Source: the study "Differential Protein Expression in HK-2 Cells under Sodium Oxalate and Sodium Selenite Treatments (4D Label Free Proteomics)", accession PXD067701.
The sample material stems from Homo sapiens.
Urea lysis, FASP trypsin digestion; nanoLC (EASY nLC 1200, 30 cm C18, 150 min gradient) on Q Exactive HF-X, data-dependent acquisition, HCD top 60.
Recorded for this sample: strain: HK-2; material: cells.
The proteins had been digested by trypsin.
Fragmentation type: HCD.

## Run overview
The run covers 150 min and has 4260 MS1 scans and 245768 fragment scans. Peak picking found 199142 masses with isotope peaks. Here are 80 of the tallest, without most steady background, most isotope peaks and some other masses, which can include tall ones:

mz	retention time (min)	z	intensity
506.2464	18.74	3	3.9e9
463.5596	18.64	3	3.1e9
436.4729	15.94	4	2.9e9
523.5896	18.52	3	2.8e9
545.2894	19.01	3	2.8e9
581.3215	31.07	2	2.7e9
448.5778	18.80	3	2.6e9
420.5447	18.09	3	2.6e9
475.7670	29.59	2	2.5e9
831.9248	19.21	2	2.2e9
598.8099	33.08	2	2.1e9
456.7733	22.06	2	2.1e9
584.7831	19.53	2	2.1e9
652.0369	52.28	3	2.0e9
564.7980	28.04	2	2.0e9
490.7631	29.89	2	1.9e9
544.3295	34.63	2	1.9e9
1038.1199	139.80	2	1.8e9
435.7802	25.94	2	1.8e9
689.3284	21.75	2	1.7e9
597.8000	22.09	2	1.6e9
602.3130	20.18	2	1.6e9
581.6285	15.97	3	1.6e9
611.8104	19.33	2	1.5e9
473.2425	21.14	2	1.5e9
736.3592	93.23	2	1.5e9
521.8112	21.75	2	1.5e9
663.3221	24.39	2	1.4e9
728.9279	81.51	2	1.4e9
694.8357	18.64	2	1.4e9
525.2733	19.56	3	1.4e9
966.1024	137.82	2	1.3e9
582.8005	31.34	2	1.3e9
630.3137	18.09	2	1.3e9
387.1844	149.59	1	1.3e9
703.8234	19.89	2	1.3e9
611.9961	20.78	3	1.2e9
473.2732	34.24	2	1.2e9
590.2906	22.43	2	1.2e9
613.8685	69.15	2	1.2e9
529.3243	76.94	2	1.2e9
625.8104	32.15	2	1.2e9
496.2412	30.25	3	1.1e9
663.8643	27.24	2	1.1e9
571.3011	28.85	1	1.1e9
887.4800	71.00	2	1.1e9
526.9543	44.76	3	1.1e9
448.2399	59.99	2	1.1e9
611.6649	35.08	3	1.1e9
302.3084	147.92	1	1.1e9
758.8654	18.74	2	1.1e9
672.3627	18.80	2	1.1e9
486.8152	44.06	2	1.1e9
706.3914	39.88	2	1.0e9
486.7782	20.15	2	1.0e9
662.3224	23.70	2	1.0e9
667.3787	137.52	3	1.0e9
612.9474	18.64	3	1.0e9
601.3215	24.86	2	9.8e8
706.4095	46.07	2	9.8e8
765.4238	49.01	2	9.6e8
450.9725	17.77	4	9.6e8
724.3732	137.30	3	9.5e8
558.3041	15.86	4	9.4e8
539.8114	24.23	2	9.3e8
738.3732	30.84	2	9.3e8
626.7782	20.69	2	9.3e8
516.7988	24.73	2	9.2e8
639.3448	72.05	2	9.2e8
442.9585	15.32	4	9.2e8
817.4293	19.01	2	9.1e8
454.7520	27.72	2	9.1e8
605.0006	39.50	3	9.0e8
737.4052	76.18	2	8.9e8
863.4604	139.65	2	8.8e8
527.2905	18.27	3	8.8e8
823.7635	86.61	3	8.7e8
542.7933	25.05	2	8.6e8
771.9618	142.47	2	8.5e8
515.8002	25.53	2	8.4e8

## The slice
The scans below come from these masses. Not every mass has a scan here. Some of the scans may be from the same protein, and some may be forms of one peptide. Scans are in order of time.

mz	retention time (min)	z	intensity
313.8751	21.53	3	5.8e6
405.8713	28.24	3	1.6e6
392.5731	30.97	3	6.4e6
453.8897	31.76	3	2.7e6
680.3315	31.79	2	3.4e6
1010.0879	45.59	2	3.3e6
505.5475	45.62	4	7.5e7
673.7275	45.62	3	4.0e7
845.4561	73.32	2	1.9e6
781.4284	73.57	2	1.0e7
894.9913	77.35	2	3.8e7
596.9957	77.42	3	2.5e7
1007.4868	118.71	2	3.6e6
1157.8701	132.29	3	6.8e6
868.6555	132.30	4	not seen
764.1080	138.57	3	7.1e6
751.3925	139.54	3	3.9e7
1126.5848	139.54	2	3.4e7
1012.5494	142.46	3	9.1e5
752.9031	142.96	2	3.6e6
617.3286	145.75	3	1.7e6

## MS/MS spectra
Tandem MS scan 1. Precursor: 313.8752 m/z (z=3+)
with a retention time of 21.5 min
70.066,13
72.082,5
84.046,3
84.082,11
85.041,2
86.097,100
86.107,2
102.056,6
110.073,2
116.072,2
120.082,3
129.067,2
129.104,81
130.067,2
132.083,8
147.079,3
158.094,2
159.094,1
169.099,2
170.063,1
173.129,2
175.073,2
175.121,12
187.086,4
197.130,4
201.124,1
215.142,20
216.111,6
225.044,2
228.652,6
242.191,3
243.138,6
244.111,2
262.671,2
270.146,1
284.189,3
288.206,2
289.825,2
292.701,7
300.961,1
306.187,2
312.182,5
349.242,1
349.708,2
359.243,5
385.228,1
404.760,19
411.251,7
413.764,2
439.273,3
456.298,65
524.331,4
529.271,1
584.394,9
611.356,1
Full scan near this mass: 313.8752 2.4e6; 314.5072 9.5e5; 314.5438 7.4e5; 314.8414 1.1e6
Fragment ions: 175.121 y1 +R; 288.206 y2 +I; 359.243 y3 +A; 456.298 y4 +P; 228.652 y4++; 584.394 y5 +K; 292.701 y5++; 349.242 y6++ +I; 413.764 y7++ +E; 243.138 b2 +LE; 158.094 y1-NH3; 439.273 y4-NH3; 284.189 y5-NH3++; 404.760 y7-H2O++; 215.142 a2; 169.099 internal-PA; 70.066 imm P; 84.046 imm E-H2O; 84.082 imm K-NH3; 86.097 imm L/I; 102.056 imm E
Candidate sequences: {"LEIKPAIR": "very strong"}

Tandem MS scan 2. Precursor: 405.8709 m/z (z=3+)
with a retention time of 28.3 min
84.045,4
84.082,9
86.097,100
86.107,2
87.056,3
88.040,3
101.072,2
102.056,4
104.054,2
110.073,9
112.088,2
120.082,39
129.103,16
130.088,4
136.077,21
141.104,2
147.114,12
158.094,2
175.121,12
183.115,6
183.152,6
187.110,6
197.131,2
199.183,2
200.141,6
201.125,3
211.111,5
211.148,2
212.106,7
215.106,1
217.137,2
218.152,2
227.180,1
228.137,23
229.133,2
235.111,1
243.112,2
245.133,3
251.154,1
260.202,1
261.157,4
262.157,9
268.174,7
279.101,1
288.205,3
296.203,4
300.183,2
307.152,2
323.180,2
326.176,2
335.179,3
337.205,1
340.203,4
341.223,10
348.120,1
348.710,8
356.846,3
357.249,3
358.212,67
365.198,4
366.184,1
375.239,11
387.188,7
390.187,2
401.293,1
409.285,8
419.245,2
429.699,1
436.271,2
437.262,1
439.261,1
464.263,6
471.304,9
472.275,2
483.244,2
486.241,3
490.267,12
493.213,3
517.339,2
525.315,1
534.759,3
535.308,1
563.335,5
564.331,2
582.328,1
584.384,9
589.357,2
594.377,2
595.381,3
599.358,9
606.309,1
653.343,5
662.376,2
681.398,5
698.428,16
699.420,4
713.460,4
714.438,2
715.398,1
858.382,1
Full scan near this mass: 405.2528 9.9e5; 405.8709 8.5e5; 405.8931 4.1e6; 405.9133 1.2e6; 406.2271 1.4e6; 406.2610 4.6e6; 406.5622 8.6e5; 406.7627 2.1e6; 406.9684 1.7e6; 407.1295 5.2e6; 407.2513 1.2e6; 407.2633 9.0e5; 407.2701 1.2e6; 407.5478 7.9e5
Fragment ions: 147.114 y1 +K; 307.152 y2 +C(cam); 493.213 y4 +GE; 606.309 y5 +L; 858.382 y7 +DH; 429.699 y7++; 486.241 y8++ +L; 534.759 y9++ +P; 356.846 y9+++; 245.133 b2 +FP; 358.212 b3 +L; 129.103 y1-H2O; 130.088 y1-NH3; 340.203 b3-H2O; 217.137 a2; 326.176 internal-PLD; 366.184 internal-LDH; 84.045 imm E-H2O; 84.082 imm K-NH3; 86.097 imm L/I; 88.040 imm D; 102.056 imm E; 110.073 imm H; 120.082 imm F
Candidate sequences: {"FPLDHLGEC(cam)K": "moderate"}

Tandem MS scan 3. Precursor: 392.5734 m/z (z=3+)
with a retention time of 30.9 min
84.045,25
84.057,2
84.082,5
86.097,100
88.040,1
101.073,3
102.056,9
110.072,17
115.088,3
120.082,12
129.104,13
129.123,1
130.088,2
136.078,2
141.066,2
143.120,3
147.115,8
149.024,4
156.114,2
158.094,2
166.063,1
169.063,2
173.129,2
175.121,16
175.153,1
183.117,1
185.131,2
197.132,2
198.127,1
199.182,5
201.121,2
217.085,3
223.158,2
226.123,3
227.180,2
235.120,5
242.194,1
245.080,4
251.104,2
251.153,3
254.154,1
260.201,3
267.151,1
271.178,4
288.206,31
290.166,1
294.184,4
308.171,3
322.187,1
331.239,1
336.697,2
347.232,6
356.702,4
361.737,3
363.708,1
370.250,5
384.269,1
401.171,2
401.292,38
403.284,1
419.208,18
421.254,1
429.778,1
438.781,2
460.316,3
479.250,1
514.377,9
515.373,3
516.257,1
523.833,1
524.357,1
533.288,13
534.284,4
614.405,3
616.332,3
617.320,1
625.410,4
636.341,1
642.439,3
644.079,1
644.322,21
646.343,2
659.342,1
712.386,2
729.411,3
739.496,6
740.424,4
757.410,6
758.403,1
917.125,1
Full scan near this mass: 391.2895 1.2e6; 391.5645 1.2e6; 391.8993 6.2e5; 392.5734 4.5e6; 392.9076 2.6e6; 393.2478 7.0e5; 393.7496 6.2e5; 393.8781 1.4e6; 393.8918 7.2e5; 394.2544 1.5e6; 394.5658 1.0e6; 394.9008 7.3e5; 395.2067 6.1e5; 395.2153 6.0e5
Fragment ions: 175.121 y1 +R; 288.206 y2 +I; 401.292 y3 +I; 514.377 y4 +I; 642.439 y5 +Q; 739.496 y6 +P; 370.250 y6++; 438.781 y7++ +H; 523.833 y9++ +GL; 158.094 y1-NH3; 271.178 y2-NH3; 384.269 y3-NH3; 625.410 y5-NH3; 361.737 y6-NH3++; 169.063 b2-H2O; 419.208 b4-H2O; 516.257 b5-H2O; 644.322 b6-H2O; 757.410 b7-H2O; 102.056 a1; 198.127 internal-PQ-CO; 199.182 internal-II-CO; 223.158 internal-LH-CO; 226.123 internal-PQ; 227.180 internal-II; 235.120 internal-HP; 251.153 internal-LH; 84.045 imm E-H2O; 86.097 imm L/I; 101.073 imm Q; 110.072 imm H
Candidate sequences: {"EGLHPQIIIR": "very strong"}

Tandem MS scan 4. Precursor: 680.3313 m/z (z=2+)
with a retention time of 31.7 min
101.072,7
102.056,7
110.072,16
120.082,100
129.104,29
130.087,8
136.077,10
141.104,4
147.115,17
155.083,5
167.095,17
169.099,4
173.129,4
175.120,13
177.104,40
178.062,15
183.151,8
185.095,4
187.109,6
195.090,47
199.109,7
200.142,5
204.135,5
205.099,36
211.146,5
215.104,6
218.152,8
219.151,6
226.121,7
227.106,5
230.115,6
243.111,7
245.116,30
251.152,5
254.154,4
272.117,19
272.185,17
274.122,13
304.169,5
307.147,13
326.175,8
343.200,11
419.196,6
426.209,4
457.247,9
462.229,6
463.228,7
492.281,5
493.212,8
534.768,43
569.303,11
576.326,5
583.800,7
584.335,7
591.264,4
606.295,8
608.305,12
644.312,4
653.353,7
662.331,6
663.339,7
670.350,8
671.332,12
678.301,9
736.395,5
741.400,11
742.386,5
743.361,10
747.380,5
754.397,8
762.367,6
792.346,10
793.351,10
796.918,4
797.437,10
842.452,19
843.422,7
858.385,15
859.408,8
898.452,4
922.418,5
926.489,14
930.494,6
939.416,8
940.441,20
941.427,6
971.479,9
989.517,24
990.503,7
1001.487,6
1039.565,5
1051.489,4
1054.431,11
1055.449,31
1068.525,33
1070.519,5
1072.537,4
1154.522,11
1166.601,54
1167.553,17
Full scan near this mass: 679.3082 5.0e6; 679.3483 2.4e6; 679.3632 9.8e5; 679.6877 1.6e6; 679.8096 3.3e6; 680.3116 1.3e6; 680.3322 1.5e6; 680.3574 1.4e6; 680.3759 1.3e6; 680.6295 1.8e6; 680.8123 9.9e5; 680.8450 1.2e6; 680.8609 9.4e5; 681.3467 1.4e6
Fragment ions: 147.115 y1 +K; 307.147 y2 +C(cam); 493.212 y4 +GE; 606.295 y5 +L; 743.361 y6 +H; 858.385 y7 +D; 971.479 y8 +L; 1068.525 y9 +P; 534.768 y9++; 608.305 y10++ +F; 129.104 y1-H2O; 130.087 y1-NH3; 1051.489 y9-NH3; 274.122 b3-H2O; 671.332 prec-H2O++; 326.175 internal-PLD; 102.056 imm E; 110.072 imm H; 120.082 imm F
Candidate sequences: {"GSFPLDHLGEC(cam)K": "very strong"}

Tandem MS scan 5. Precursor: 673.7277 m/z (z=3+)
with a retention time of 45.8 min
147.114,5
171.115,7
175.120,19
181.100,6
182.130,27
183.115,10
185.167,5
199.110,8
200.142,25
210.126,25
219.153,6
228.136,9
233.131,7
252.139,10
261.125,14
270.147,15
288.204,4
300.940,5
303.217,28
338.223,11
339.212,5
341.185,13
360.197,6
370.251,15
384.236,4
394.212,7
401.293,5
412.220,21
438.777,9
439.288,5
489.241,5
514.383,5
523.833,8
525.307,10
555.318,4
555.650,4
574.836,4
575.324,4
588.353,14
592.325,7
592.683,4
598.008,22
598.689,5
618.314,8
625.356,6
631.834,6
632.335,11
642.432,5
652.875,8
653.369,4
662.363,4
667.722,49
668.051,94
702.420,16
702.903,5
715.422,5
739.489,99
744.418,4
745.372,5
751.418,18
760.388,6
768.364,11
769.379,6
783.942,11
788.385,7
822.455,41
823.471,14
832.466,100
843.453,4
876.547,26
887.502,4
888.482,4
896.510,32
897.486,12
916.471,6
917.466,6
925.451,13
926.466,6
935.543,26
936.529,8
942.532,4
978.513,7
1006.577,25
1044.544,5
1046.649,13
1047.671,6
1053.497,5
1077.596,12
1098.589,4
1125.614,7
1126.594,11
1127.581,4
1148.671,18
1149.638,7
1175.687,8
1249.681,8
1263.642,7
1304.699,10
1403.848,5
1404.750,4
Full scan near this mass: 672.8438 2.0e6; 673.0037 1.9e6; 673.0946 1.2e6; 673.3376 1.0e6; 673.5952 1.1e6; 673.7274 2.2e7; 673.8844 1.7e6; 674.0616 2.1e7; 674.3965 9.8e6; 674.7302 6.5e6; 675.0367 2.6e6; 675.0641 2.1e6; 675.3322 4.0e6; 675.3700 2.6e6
Relative to scan 3, the neutral mass is about 843.46 Da heavier. Recurring here: that scan's y2, y3, y4, y5, y6, y6++, y7++ and y9++.
Fragment ions: 175.120 y1 +R; 288.204 y2 +I; 401.293 y3 +I; 514.383 y4 +I; 642.432 y5 +Q; 739.489 y6 +P; 370.251 y6++; 876.547 y7 +H; 438.777 y7++; 1046.649 y9 +GL; 523.833 y9++; 1175.687 y10 +E; 588.353 y10++; 652.875 y11++ +E; 702.420 y12++ +V; 783.942 y13++ +Y; 832.466 y14++ +P; 555.318 y14+++; 896.510 y15++ +K; 228.136 b2 +QV; 715.422 b6; 823.471 y14-H2O++; 887.502 y15-H2O++; 210.126 b2-H2O; 338.223 b3-H2O; 1125.614 b10-H2O; 1126.594 b10-NH3; 1263.642 b11-NH3; 631.834 b11-H2O++; 632.335 b11-NH3++; 200.142 a2; 667.722 prec-H2O+++; 668.051 prec-NH3+++; 171.115 internal-GL; 233.131 internal-PY-CO; 261.125 internal-PY; 360.197 internal-PYV; 489.241 internal-PYVE; 555.650 y14+++ M+1
Candidate sequences: {"QVKPYVEEGLHPQIIIR": "very strong"}

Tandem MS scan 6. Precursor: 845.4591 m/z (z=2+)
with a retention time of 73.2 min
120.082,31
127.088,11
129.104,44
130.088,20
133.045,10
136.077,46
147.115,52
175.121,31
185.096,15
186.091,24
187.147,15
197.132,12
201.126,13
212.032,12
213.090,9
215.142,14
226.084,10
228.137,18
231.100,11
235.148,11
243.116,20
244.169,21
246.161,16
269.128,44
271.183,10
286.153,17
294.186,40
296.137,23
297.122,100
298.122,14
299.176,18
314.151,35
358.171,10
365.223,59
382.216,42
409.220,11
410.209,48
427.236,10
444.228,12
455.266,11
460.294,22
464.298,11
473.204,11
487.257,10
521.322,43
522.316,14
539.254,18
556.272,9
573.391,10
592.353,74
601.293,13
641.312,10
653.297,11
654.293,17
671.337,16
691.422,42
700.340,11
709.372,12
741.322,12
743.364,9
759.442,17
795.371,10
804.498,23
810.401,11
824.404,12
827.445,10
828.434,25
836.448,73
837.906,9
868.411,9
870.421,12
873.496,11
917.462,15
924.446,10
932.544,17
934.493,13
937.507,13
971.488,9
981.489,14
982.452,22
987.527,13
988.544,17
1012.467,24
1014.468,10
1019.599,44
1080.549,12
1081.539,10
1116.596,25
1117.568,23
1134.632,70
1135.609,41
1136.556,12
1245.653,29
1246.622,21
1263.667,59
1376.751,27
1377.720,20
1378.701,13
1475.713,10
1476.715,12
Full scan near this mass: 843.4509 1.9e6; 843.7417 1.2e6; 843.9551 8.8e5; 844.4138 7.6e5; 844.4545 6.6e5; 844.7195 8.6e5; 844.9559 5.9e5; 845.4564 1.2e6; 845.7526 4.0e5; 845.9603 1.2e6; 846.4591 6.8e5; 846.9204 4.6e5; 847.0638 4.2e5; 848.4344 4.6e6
Fragment ions: 147.115 y1 +K; 294.186 y2 +F; 365.223 y3 +A; 464.298 y4 +V; 521.322 y5 +G; 592.353 y6 +A; 691.422 y7 +V; 804.498 y8 +L; 1019.599 y10 +SQ; 1134.632 y11 +D; 1263.667 y12 +E; 1376.751 y13 +L; 186.091 b2 +QG; 243.116 b3 +G; 314.151 b4 +A; 427.236 b5 +L; 556.272 b6 +E; 129.104 y1-H2O; 130.088 y1-NH3; 1245.653 y12-H2O; 226.084 b3-NH3; 296.137 b4-H2O; 297.122 b4-NH3; 409.220 b5-H2O; 410.209 b5-NH3; 539.254 b6-NH3; 653.297 b7-H2O; 741.322 b8-NH3; 981.489 b10-H2O; 982.452 b10-NH3; 1080.549 b11-H2O; 1081.539 b11-NH3; 1378.701 b15-H2O; 286.153 a4; 836.448 prec-H2O++; 228.137 internal-VAG; 299.176 internal-GGAL; 120.082 imm F
Candidate sequences: {"QGGALEDSQLVAGVAFK": "very strong"}

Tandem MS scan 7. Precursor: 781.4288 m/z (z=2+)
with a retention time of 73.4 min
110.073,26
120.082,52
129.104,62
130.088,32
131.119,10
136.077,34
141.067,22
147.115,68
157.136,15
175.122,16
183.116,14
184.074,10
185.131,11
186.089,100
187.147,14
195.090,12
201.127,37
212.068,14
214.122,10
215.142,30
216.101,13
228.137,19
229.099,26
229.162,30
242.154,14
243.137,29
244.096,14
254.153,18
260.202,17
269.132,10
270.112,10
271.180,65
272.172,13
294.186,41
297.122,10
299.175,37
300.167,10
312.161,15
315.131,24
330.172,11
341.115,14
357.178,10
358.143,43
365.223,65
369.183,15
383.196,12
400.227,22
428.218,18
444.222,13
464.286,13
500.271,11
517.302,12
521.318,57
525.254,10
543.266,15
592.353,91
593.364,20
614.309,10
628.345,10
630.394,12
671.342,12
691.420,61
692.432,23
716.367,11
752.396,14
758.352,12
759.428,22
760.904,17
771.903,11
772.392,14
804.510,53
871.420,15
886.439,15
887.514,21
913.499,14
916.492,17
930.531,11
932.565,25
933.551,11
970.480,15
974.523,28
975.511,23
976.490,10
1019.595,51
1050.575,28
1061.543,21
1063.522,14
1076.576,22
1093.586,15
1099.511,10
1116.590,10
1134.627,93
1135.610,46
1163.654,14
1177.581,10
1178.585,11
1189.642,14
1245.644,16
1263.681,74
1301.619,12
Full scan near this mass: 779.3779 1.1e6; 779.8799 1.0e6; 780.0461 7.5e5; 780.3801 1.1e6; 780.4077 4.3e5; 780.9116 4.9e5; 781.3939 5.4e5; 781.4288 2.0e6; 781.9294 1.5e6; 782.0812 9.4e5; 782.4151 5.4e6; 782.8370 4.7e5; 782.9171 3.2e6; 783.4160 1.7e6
Relative to scan 6, this peptide measures about 128.06 Da lighter. Recurring here: scan 6's y3, y5, y6, y7, y8, y10, y11 and y12. Shifted by that mass: that scan's b4 to 186.089 (b3 here), b5 to 299.175 (b4 here), b6 to 428.218 (b5 here).
Fragment ions: 147.115 y1 +K; 294.186 y2 +F; 365.223 y3 +A; 464.286 y4 +V; 521.318 y5 +G; 592.353 y6 +A; 691.420 y7 +V; 804.510 y8 +L; 932.565 y9 +Q; 1019.595 y10 +S; 1134.627 y11 +D; 1263.681 y12 +E; 186.089 b3 +GGA; 299.175 b4 +L; 428.218 b5 +E; 758.352 b8 +DSQ; 871.420 b9 +L; 970.480 b10 +V; 129.104 y1-H2O; 130.088 y1-NH3; 1245.644 y12-H2O; 271.180 a4; 400.227 a5; 157.136 internal-AL-CO; 185.131 internal-AL; 215.142 internal-LE-CO; 216.101 internal-SQ; 228.137 internal-VAG; 242.154 internal-QL; 243.137 internal-LE; 120.082 imm F
Candidate sequences: {"GGALEDSQLVAGVAFK": "very strong"}

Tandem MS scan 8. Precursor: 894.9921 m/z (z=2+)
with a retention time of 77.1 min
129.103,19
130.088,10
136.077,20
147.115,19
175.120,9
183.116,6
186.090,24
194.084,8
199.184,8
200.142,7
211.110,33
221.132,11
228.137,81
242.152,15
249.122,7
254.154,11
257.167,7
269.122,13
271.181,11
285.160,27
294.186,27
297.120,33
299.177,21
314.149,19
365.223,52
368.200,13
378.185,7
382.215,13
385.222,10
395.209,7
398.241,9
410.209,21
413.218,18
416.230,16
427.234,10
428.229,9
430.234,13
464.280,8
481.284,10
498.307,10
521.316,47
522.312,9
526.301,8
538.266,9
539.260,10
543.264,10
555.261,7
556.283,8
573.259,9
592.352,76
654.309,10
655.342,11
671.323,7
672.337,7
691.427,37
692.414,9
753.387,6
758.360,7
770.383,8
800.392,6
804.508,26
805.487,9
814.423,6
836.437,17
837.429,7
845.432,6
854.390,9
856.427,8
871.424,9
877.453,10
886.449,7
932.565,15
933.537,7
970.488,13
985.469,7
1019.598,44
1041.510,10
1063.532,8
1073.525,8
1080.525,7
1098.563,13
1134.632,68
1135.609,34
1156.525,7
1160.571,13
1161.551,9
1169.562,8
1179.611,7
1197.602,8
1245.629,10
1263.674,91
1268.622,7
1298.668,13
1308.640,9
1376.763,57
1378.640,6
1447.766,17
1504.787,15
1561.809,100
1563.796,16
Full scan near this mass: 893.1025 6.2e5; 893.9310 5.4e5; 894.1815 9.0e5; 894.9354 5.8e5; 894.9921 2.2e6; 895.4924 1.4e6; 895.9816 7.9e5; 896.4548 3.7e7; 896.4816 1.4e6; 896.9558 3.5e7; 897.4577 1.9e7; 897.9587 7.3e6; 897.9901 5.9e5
Compared with scan 6, the neutral mass is about 99.07 Da heavier. Recurring here: scan 6's y5, y6, y7, y8, y10, y11, y12 and y13. Shifted by that mass: scan 6's b2 to 285.160 (b3 here), b4 to 413.218 (b5 here), b5 to 526.301 (b6 here), b6 to 655.342 (b7 here).
Fragment ions: 147.115 y1 +K; 294.186 y2 +F; 365.223 y3 +A; 464.280 y4 +V; 521.316 y5 +G; 592.352 y6 +A; 691.427 y7 +V; 804.508 y8 +L; 932.565 y9 +Q; 1019.598 y10 +S; 1134.632 y11 +D; 1263.674 y12 +E; 1376.763 y13 +L; 1447.766 y14 +A; 1504.787 y15 +G; 1561.809 y16 +G; 845.432 y17++ +Q; 228.137 b2 +VQ; 285.160 b3 +G; 413.218 b5 +GA; 526.301 b6 +L; 655.342 b7 +E; 770.383 b8 +D; 985.469 b10 +SQ; 1098.563 b11 +L; 1197.602 b12 +V; 129.103 y1-H2O; 130.088 y1-NH3; 1245.629 y12-H2O; 836.437 y17-H2O++; 211.110 b2-NH3; 395.209 b5-H2O; 1080.525 b11-H2O; 1179.611 b12-H2O; 1308.640 b14-NH3; 200.142 a2; 257.167 a3; 385.222 a5; 498.307 a6; 886.449 prec-NH3++; 186.090 internal-QG; 242.152 internal-QL; 299.177 internal-GGAL; 314.149 internal-QGGA
Candidate sequences: {"VQGGALEDSQLVAGVAFK": "very strong"}

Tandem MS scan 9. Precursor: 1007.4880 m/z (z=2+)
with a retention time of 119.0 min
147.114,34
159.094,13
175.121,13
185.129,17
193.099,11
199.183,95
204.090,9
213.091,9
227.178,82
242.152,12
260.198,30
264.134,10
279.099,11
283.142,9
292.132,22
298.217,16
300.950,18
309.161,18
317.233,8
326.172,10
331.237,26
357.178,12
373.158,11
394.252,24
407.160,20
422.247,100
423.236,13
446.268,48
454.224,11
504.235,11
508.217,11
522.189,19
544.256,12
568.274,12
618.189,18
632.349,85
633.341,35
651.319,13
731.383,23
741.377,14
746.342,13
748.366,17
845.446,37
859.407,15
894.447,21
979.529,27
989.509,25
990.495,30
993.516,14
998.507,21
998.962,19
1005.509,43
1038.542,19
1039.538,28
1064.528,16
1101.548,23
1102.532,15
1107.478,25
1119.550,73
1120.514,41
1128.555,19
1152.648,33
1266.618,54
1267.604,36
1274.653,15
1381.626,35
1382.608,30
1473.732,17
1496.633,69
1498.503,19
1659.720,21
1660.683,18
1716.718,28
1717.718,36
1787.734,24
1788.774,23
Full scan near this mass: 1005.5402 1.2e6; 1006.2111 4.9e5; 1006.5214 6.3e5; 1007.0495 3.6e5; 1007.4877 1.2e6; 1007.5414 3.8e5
Fragment ions: 147.114 y1 +K; 260.198 y2 +L; 331.237 y3 +A; 446.268 y4 +D; 632.349 y5 +W; 845.446 y7 +NV; 1119.550 y9 +NC(cam); 1266.618 y10 +F; 1381.626 y11 +D; 1496.633 y12 +D; 1659.720 y13 +Y; 1716.718 y14 +G; 1787.734 y15 +A; 227.178 b2 +LL; 298.217 b3 +A; 748.366 b7; 1382.608 b12; 199.183 a2; 998.962 prec-NH3++; 242.152 internal-LAG; 292.132 internal-AGY; 407.160 internal-AGYD; 159.094 imm W; 1717.718 y14 M+1
Candidate sequences: {"LLAGYDDFNC(cam)NVWDALK": "very strong"}

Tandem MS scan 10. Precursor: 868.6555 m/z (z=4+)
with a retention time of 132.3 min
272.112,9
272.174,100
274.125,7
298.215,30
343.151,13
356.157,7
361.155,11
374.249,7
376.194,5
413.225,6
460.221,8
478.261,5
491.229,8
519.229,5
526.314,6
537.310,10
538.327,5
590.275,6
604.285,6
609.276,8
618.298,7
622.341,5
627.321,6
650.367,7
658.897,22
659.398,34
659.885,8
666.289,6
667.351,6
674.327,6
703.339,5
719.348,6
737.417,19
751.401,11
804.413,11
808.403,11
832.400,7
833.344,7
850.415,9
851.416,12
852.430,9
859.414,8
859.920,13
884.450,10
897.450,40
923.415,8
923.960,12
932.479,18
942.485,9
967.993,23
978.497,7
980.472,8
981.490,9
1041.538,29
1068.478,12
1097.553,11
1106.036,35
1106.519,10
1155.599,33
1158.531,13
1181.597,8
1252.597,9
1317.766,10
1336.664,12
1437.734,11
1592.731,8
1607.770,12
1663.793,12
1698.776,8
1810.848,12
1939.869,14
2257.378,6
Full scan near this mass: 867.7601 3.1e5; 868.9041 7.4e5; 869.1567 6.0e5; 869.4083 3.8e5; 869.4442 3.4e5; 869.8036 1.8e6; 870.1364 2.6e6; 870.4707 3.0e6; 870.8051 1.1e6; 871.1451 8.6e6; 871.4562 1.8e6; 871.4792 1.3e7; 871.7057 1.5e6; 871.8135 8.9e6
Fragment ions: 537.310 y4; 737.417 y6 +SI; 897.450 y7 +C(cam); 980.472 y17++; 361.155 b3 +SSW; 460.221 b4 +V
Candidate sequences: {"SSWVMTC(cam)AYAPSGNYVAC(cam)GGLDNIC(cam)SIYNLK": "weak"}

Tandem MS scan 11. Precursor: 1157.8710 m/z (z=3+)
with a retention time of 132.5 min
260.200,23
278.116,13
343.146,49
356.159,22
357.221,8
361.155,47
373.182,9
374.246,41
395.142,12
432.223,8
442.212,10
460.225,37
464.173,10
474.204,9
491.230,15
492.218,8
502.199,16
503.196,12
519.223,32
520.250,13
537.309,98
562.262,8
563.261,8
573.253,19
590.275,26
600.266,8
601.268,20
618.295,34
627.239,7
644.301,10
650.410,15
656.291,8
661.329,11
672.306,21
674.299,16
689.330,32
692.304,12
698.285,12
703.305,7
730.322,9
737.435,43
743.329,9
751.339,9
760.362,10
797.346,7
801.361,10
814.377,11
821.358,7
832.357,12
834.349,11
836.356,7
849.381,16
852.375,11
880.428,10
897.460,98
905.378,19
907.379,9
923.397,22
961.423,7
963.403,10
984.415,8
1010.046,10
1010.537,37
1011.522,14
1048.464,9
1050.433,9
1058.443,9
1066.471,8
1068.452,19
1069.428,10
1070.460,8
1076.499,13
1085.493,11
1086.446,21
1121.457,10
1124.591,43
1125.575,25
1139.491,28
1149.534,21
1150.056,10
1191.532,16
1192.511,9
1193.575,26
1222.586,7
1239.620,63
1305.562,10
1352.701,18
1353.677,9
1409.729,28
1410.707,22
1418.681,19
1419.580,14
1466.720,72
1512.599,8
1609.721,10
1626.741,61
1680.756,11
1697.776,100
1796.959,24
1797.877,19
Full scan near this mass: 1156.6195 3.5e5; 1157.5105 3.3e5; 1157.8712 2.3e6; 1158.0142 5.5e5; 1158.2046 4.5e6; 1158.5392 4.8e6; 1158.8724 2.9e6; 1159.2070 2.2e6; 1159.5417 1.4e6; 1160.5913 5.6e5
Fragment ions: 260.200 y2 +LK; 374.246 y3 +N; 537.309 y4 +Y; 737.435 y6 +SI; 897.460 y7 +C(cam); 1010.537 y8 +I; 1124.591 y9 +N; 1239.620 y10 +D; 1352.701 y11 +L; 1409.729 y12 +G; 1466.720 y13 +G; 1193.575 y22++; 361.155 b3 +SSW; 460.225 b4 +V; 692.304 b6 +MT; 923.397 b8 +C(cam)A; 1086.446 b9 +Y; 357.221 y3-NH3; 880.428 y7-NH3; 1222.586 y10-NH3; 1149.534 y21-NH3++; 343.146 b3-H2O; 442.212 b4-H2O; 573.253 b5-H2O; 674.299 b6-H2O; 834.349 b7-H2O; 905.378 b8-H2O; 1068.452 b9-H2O; 1139.491 b10-H2O; 278.116 internal-NY; 356.159 internal-PSGN; 395.142 internal-C(cam)AY; 503.196 internal-DNIC(cam); 519.223 internal-PSGNY; 618.295 internal-PSGNYV
Candidate sequences: {"SSWVMTC(cam)AYAPSGNYVAC(cam)GGLDNIC(cam)SIYNLK": "very strong"}

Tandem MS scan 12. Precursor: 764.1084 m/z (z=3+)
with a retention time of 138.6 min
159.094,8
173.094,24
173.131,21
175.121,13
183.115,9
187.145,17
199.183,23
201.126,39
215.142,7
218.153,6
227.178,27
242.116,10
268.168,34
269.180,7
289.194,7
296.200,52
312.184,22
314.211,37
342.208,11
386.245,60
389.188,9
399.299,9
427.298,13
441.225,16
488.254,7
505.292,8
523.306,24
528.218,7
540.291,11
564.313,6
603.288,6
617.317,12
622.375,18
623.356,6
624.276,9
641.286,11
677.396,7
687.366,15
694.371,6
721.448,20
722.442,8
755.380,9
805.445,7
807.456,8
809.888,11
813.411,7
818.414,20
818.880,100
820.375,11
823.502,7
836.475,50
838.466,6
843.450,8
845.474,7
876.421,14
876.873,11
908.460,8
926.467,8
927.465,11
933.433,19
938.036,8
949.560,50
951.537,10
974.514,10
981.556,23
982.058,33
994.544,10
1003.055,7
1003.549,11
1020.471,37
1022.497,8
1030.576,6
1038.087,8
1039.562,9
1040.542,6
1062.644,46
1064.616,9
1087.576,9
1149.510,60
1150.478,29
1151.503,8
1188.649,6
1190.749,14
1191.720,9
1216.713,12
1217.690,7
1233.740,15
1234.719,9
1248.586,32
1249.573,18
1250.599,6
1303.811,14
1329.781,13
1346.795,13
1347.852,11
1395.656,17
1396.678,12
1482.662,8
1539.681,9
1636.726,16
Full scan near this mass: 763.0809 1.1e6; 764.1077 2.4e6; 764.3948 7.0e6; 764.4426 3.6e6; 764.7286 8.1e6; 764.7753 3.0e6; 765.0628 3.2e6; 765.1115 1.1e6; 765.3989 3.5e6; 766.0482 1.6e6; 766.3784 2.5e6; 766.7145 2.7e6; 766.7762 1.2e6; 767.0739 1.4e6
Fragment ions: none made
Candidate sequences: no reliable match

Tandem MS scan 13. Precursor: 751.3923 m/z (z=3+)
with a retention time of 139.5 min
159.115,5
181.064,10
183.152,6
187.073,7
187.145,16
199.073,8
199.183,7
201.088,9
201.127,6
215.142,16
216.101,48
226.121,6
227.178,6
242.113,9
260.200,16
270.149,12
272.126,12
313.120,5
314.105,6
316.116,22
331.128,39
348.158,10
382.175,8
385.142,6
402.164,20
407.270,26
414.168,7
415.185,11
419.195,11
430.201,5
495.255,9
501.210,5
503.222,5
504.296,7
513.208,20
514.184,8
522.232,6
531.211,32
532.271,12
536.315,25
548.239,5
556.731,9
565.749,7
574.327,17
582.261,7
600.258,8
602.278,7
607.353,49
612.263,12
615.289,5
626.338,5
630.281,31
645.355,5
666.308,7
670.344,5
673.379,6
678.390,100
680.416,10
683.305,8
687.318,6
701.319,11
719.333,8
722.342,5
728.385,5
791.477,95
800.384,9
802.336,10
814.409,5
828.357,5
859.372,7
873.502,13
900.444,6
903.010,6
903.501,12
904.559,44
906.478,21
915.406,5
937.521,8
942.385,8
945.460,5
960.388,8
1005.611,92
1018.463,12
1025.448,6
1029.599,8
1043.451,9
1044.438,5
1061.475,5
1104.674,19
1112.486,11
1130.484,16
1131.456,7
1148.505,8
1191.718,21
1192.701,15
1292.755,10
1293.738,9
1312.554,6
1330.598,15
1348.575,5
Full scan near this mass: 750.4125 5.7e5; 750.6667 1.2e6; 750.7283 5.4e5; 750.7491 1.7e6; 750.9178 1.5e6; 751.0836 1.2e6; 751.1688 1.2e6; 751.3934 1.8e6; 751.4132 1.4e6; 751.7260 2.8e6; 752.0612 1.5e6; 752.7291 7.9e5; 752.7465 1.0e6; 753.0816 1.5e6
Fragment ions: 260.200 y2 +LK; 407.270 y3 +F; 536.315 y4 +E; 607.353 y5 +A; 678.390 y6 +A; 791.477 y7 +L; 904.559 y8 +L; 1005.611 y9 +T; 1104.674 y10 +V; 1191.718 y11 +S; 1292.755 y12 +T; 216.101 b2 +SQ; 331.128 b3 +D; 402.164 b4 +A; 531.211 b5 +E; 630.281 b6 +V; 802.336 b8 +GD; 199.073 b2-NH3; 313.120 b3-H2O; 314.105 b3-NH3; 385.142 b4-NH3; 514.184 b5-NH3; 942.385 b10-H2O; 1130.484 b12-H2O; 1131.456 b12-NH3; 1330.598 b14-H2O; 187.073 internal-DA; 187.145 internal-TL-CO; 199.183 internal-LL-CO; 201.088 internal-AE; 201.127 internal-VT; 215.142 internal-TL; 227.178 internal-LL; 272.126 internal-VGD; 316.116 internal-DAE; 348.158 internal-AEF; 415.185 internal-DAEV; 419.195 internal-AAEF
Candidate sequences: {"SQDAEVGDGTTSVTLLAAEFLK": "very strong"}

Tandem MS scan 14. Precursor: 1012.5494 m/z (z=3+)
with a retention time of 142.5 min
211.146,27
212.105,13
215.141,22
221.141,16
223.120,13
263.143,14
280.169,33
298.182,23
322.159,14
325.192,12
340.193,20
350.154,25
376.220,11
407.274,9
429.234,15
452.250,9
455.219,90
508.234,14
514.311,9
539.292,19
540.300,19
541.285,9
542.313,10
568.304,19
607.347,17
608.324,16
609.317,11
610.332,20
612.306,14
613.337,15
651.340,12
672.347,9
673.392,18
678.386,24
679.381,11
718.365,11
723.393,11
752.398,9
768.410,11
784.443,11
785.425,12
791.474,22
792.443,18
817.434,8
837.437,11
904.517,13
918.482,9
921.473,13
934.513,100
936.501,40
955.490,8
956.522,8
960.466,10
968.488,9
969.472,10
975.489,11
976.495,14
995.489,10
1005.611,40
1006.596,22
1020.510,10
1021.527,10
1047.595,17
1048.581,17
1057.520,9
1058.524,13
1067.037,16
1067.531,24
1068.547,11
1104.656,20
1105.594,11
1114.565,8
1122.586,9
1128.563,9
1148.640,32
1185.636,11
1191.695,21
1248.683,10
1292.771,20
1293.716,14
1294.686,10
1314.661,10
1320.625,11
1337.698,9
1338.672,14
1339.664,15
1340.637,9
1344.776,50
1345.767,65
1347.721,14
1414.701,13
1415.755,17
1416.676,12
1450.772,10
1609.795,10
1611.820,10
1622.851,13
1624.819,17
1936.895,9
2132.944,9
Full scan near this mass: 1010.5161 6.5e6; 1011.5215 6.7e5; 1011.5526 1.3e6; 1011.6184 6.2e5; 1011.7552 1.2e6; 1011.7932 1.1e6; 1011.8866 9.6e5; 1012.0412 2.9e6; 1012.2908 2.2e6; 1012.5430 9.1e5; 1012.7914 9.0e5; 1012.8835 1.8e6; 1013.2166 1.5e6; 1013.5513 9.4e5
Against scan 13, the neutral mass is about 783.47 Da heavier. Shared peaks include scan 13's y5, y6, y7, y9, y10, y11 and y12. Moved by the same mass: scan 13's b5 to 1314.661 (b12 here).
Fragment ions: 607.347 y5; 678.386 y6 +A; 791.474 y7 +L; 1005.611 y9 +TL; 1104.656 y10 +V; 1191.695 y11 +S; 1292.771 y12 +T; 1622.851 y16; 215.141 b2 +TL; 429.234 b4 +VD; 542.313 b5 +I; 784.443 b7 +AK(carb); 1114.565 b10 +SQD; 1314.661 b12 +AE; 1057.520 b21-H2O++
Candidate sequences: {"TLVDIAK(carb)SQDAEVGDGTTSVTLLAAEFLK": "strong"}

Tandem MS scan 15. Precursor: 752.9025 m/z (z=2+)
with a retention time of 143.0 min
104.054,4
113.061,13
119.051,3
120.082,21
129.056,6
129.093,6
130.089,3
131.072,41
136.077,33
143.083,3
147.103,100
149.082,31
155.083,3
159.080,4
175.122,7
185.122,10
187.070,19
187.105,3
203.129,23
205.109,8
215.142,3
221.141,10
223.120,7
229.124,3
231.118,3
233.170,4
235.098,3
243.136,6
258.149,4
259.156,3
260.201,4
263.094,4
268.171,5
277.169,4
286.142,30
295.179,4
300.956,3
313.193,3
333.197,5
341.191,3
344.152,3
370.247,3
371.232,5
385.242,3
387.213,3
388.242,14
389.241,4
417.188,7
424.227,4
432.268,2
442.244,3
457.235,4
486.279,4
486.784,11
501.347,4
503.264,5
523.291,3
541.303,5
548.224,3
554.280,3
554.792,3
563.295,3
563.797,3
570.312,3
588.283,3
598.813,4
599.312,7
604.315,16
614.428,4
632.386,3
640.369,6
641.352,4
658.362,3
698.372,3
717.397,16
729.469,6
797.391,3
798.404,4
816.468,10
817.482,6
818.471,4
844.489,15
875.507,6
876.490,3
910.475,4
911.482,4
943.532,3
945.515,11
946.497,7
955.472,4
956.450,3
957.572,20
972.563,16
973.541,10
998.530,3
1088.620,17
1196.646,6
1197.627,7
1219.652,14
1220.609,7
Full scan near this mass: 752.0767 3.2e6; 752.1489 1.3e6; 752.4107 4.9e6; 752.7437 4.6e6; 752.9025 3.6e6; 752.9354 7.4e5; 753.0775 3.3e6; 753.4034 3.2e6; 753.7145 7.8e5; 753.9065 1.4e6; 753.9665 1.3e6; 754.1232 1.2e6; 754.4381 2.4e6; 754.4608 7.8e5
Fragment ions: 260.201 y2 +LK; 501.347 y4 +LQ; 614.428 y5 +L; 729.469 y6 +D; 844.489 y7 +D; 957.572 y8 +L; 1088.620 y9 +M; 1219.652 y10 +M; 187.070 b2 +DA; 286.142 b3 +V; 417.188 b4 +M; 548.224 b5 +M; 130.089 y1-NH3; 370.247 y3-H2O; 371.232 y3-NH3; 159.080 a2; 258.149 a3; 104.054 imm M
Candidate sequences: {"DAVMMLDDLLQLK": "very strong"}

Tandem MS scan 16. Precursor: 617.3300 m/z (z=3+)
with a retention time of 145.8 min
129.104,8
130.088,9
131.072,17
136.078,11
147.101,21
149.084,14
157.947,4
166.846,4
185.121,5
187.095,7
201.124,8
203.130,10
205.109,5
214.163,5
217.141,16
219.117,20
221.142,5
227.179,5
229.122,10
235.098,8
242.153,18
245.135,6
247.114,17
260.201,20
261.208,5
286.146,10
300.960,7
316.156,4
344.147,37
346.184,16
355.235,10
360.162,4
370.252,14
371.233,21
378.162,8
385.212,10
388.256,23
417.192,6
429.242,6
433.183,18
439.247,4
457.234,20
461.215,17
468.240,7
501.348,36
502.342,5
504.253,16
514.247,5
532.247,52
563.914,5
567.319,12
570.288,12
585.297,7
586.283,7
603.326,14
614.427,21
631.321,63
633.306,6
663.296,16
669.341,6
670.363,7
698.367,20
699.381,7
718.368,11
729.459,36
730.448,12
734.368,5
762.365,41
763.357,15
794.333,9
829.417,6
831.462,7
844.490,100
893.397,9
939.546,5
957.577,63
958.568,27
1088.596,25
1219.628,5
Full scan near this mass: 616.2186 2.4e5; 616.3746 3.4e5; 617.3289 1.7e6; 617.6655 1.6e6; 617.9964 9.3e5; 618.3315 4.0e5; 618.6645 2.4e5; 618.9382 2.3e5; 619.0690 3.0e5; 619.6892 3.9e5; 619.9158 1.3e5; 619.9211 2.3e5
Compared with scan 15, the neutral mass is about 345.18 Da heavier. Shared peaks include that scan's y2, y4, y5, y6, y7, y8 and y9. Moved by the same mass: scan 15's b2 to 532.247 (b5 here), b3 to 631.321 (b6 here), b4 to 762.365 (b7 here), b5 to 893.397 (b8 here).
Fragment ions: 260.201 y2 +LK; 388.256 y3 +Q; 501.348 y4 +L; 614.427 y5 +L; 729.459 y6 +D; 844.490 y7 +D; 957.577 y8 +L; 1088.596 y9 +M; 247.114 b2 +M(ox)V; 346.184 b3 +V; 461.215 b4 +D; 532.247 b5 +A; 631.321 b6 +V; 762.365 b7 +M; 893.397 b8 +M; 129.104 y1-H2O; 130.088 y1-NH3; 370.252 y3-H2O; 371.233 y3-NH3; 939.546 y8-H2O; 514.247 b5-H2O; 567.319 b6-CH4SO; 698.367 b7-CH4SO; 219.117 a2; 504.253 a5; 603.326 a6; 734.368 a7; 201.124 internal-LD-CO; 217.141 internal-ML-CO; 227.179 internal-LL; 229.122 internal-LD; 242.153 internal-LQ; 245.135 internal-ML; 286.146 internal-VDA; 344.147 internal-LDD; 360.162 internal-MLD; 385.212 internal-VVDA; 457.234 internal-LDDL
Candidate sequences: {"M(ox)VVDAVMMLDDLLQLK": "very strong"}

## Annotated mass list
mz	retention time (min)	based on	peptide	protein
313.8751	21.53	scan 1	LEIKPAIR	MAP2K2 (or a close relative)
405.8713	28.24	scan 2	FPLDHLGEC(cam)K (uncertain)	COX19, if the peptide is right
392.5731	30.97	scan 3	EGLHPQIIIR	CCT7
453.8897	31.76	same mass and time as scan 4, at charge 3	GSFPLDHLGEC(cam)K	COX19
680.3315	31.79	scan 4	GSFPLDHLGEC(cam)K	COX19
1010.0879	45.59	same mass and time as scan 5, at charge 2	QVKPYVEEGLHPQIIIR	CCT7
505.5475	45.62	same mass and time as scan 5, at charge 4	QVKPYVEEGLHPQIIIR	CCT7
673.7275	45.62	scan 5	QVKPYVEEGLHPQIIIR	CCT7
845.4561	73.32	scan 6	QGGALEDSQLVAGVAFK	CCT7
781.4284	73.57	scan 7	GGALEDSQLVAGVAFK	CCT7
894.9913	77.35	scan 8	VQGGALEDSQLVAGVAFK	CCT7
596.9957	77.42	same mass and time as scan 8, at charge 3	VQGGALEDSQLVAGVAFK	CCT7
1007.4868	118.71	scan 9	LLAGYDDFNC(cam)NVWDALK	GNB1
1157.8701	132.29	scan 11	SSWVMTC(cam)AYAPSGNYVAC(cam)GGLDNIC(cam)SIYNLK	GNB1 (or a close relative)
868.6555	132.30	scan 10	SSWVMTC(cam)AYAPSGNYVAC(cam)GGLDNIC(cam)SIYNLK (uncertain)	GNB1 (or a close relative), if the peptide is right
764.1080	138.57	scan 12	no label	-
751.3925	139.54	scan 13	SQDAEVGDGTTSVTLLAAEFLK	CCT7
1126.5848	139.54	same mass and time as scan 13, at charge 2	SQDAEVGDGTTSVTLLAAEFLK	CCT7
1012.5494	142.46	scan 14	TLVDIAK(carb)SQDAEVGDGTTSVTLLAAEFLK	CCT7
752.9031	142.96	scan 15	DAVMMLDDLLQLK	CCT7
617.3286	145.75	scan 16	M(ox)VVDAVMMLDDLLQLK	CCT7

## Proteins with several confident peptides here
- Scans 3, 5, 6, 7, 8, 13, 14, 15 and 16: 9 peptides of T-complex protein 1 subunit eta (CCT7, Q99832). These scans cover residues 78-123, 178-193 and 200-217 of its 543 residues.
- Scans 9 and 11: 2 peptides of Guanine nucleotide-binding protein G(I)/G(S)/G(T) subunit beta-1 (GNB1, P62873). These scans cover residues 97-127 and 285-301 of its 340 residues. 1 of the peptides could also come from a close relative. Scan 10 may belong here too.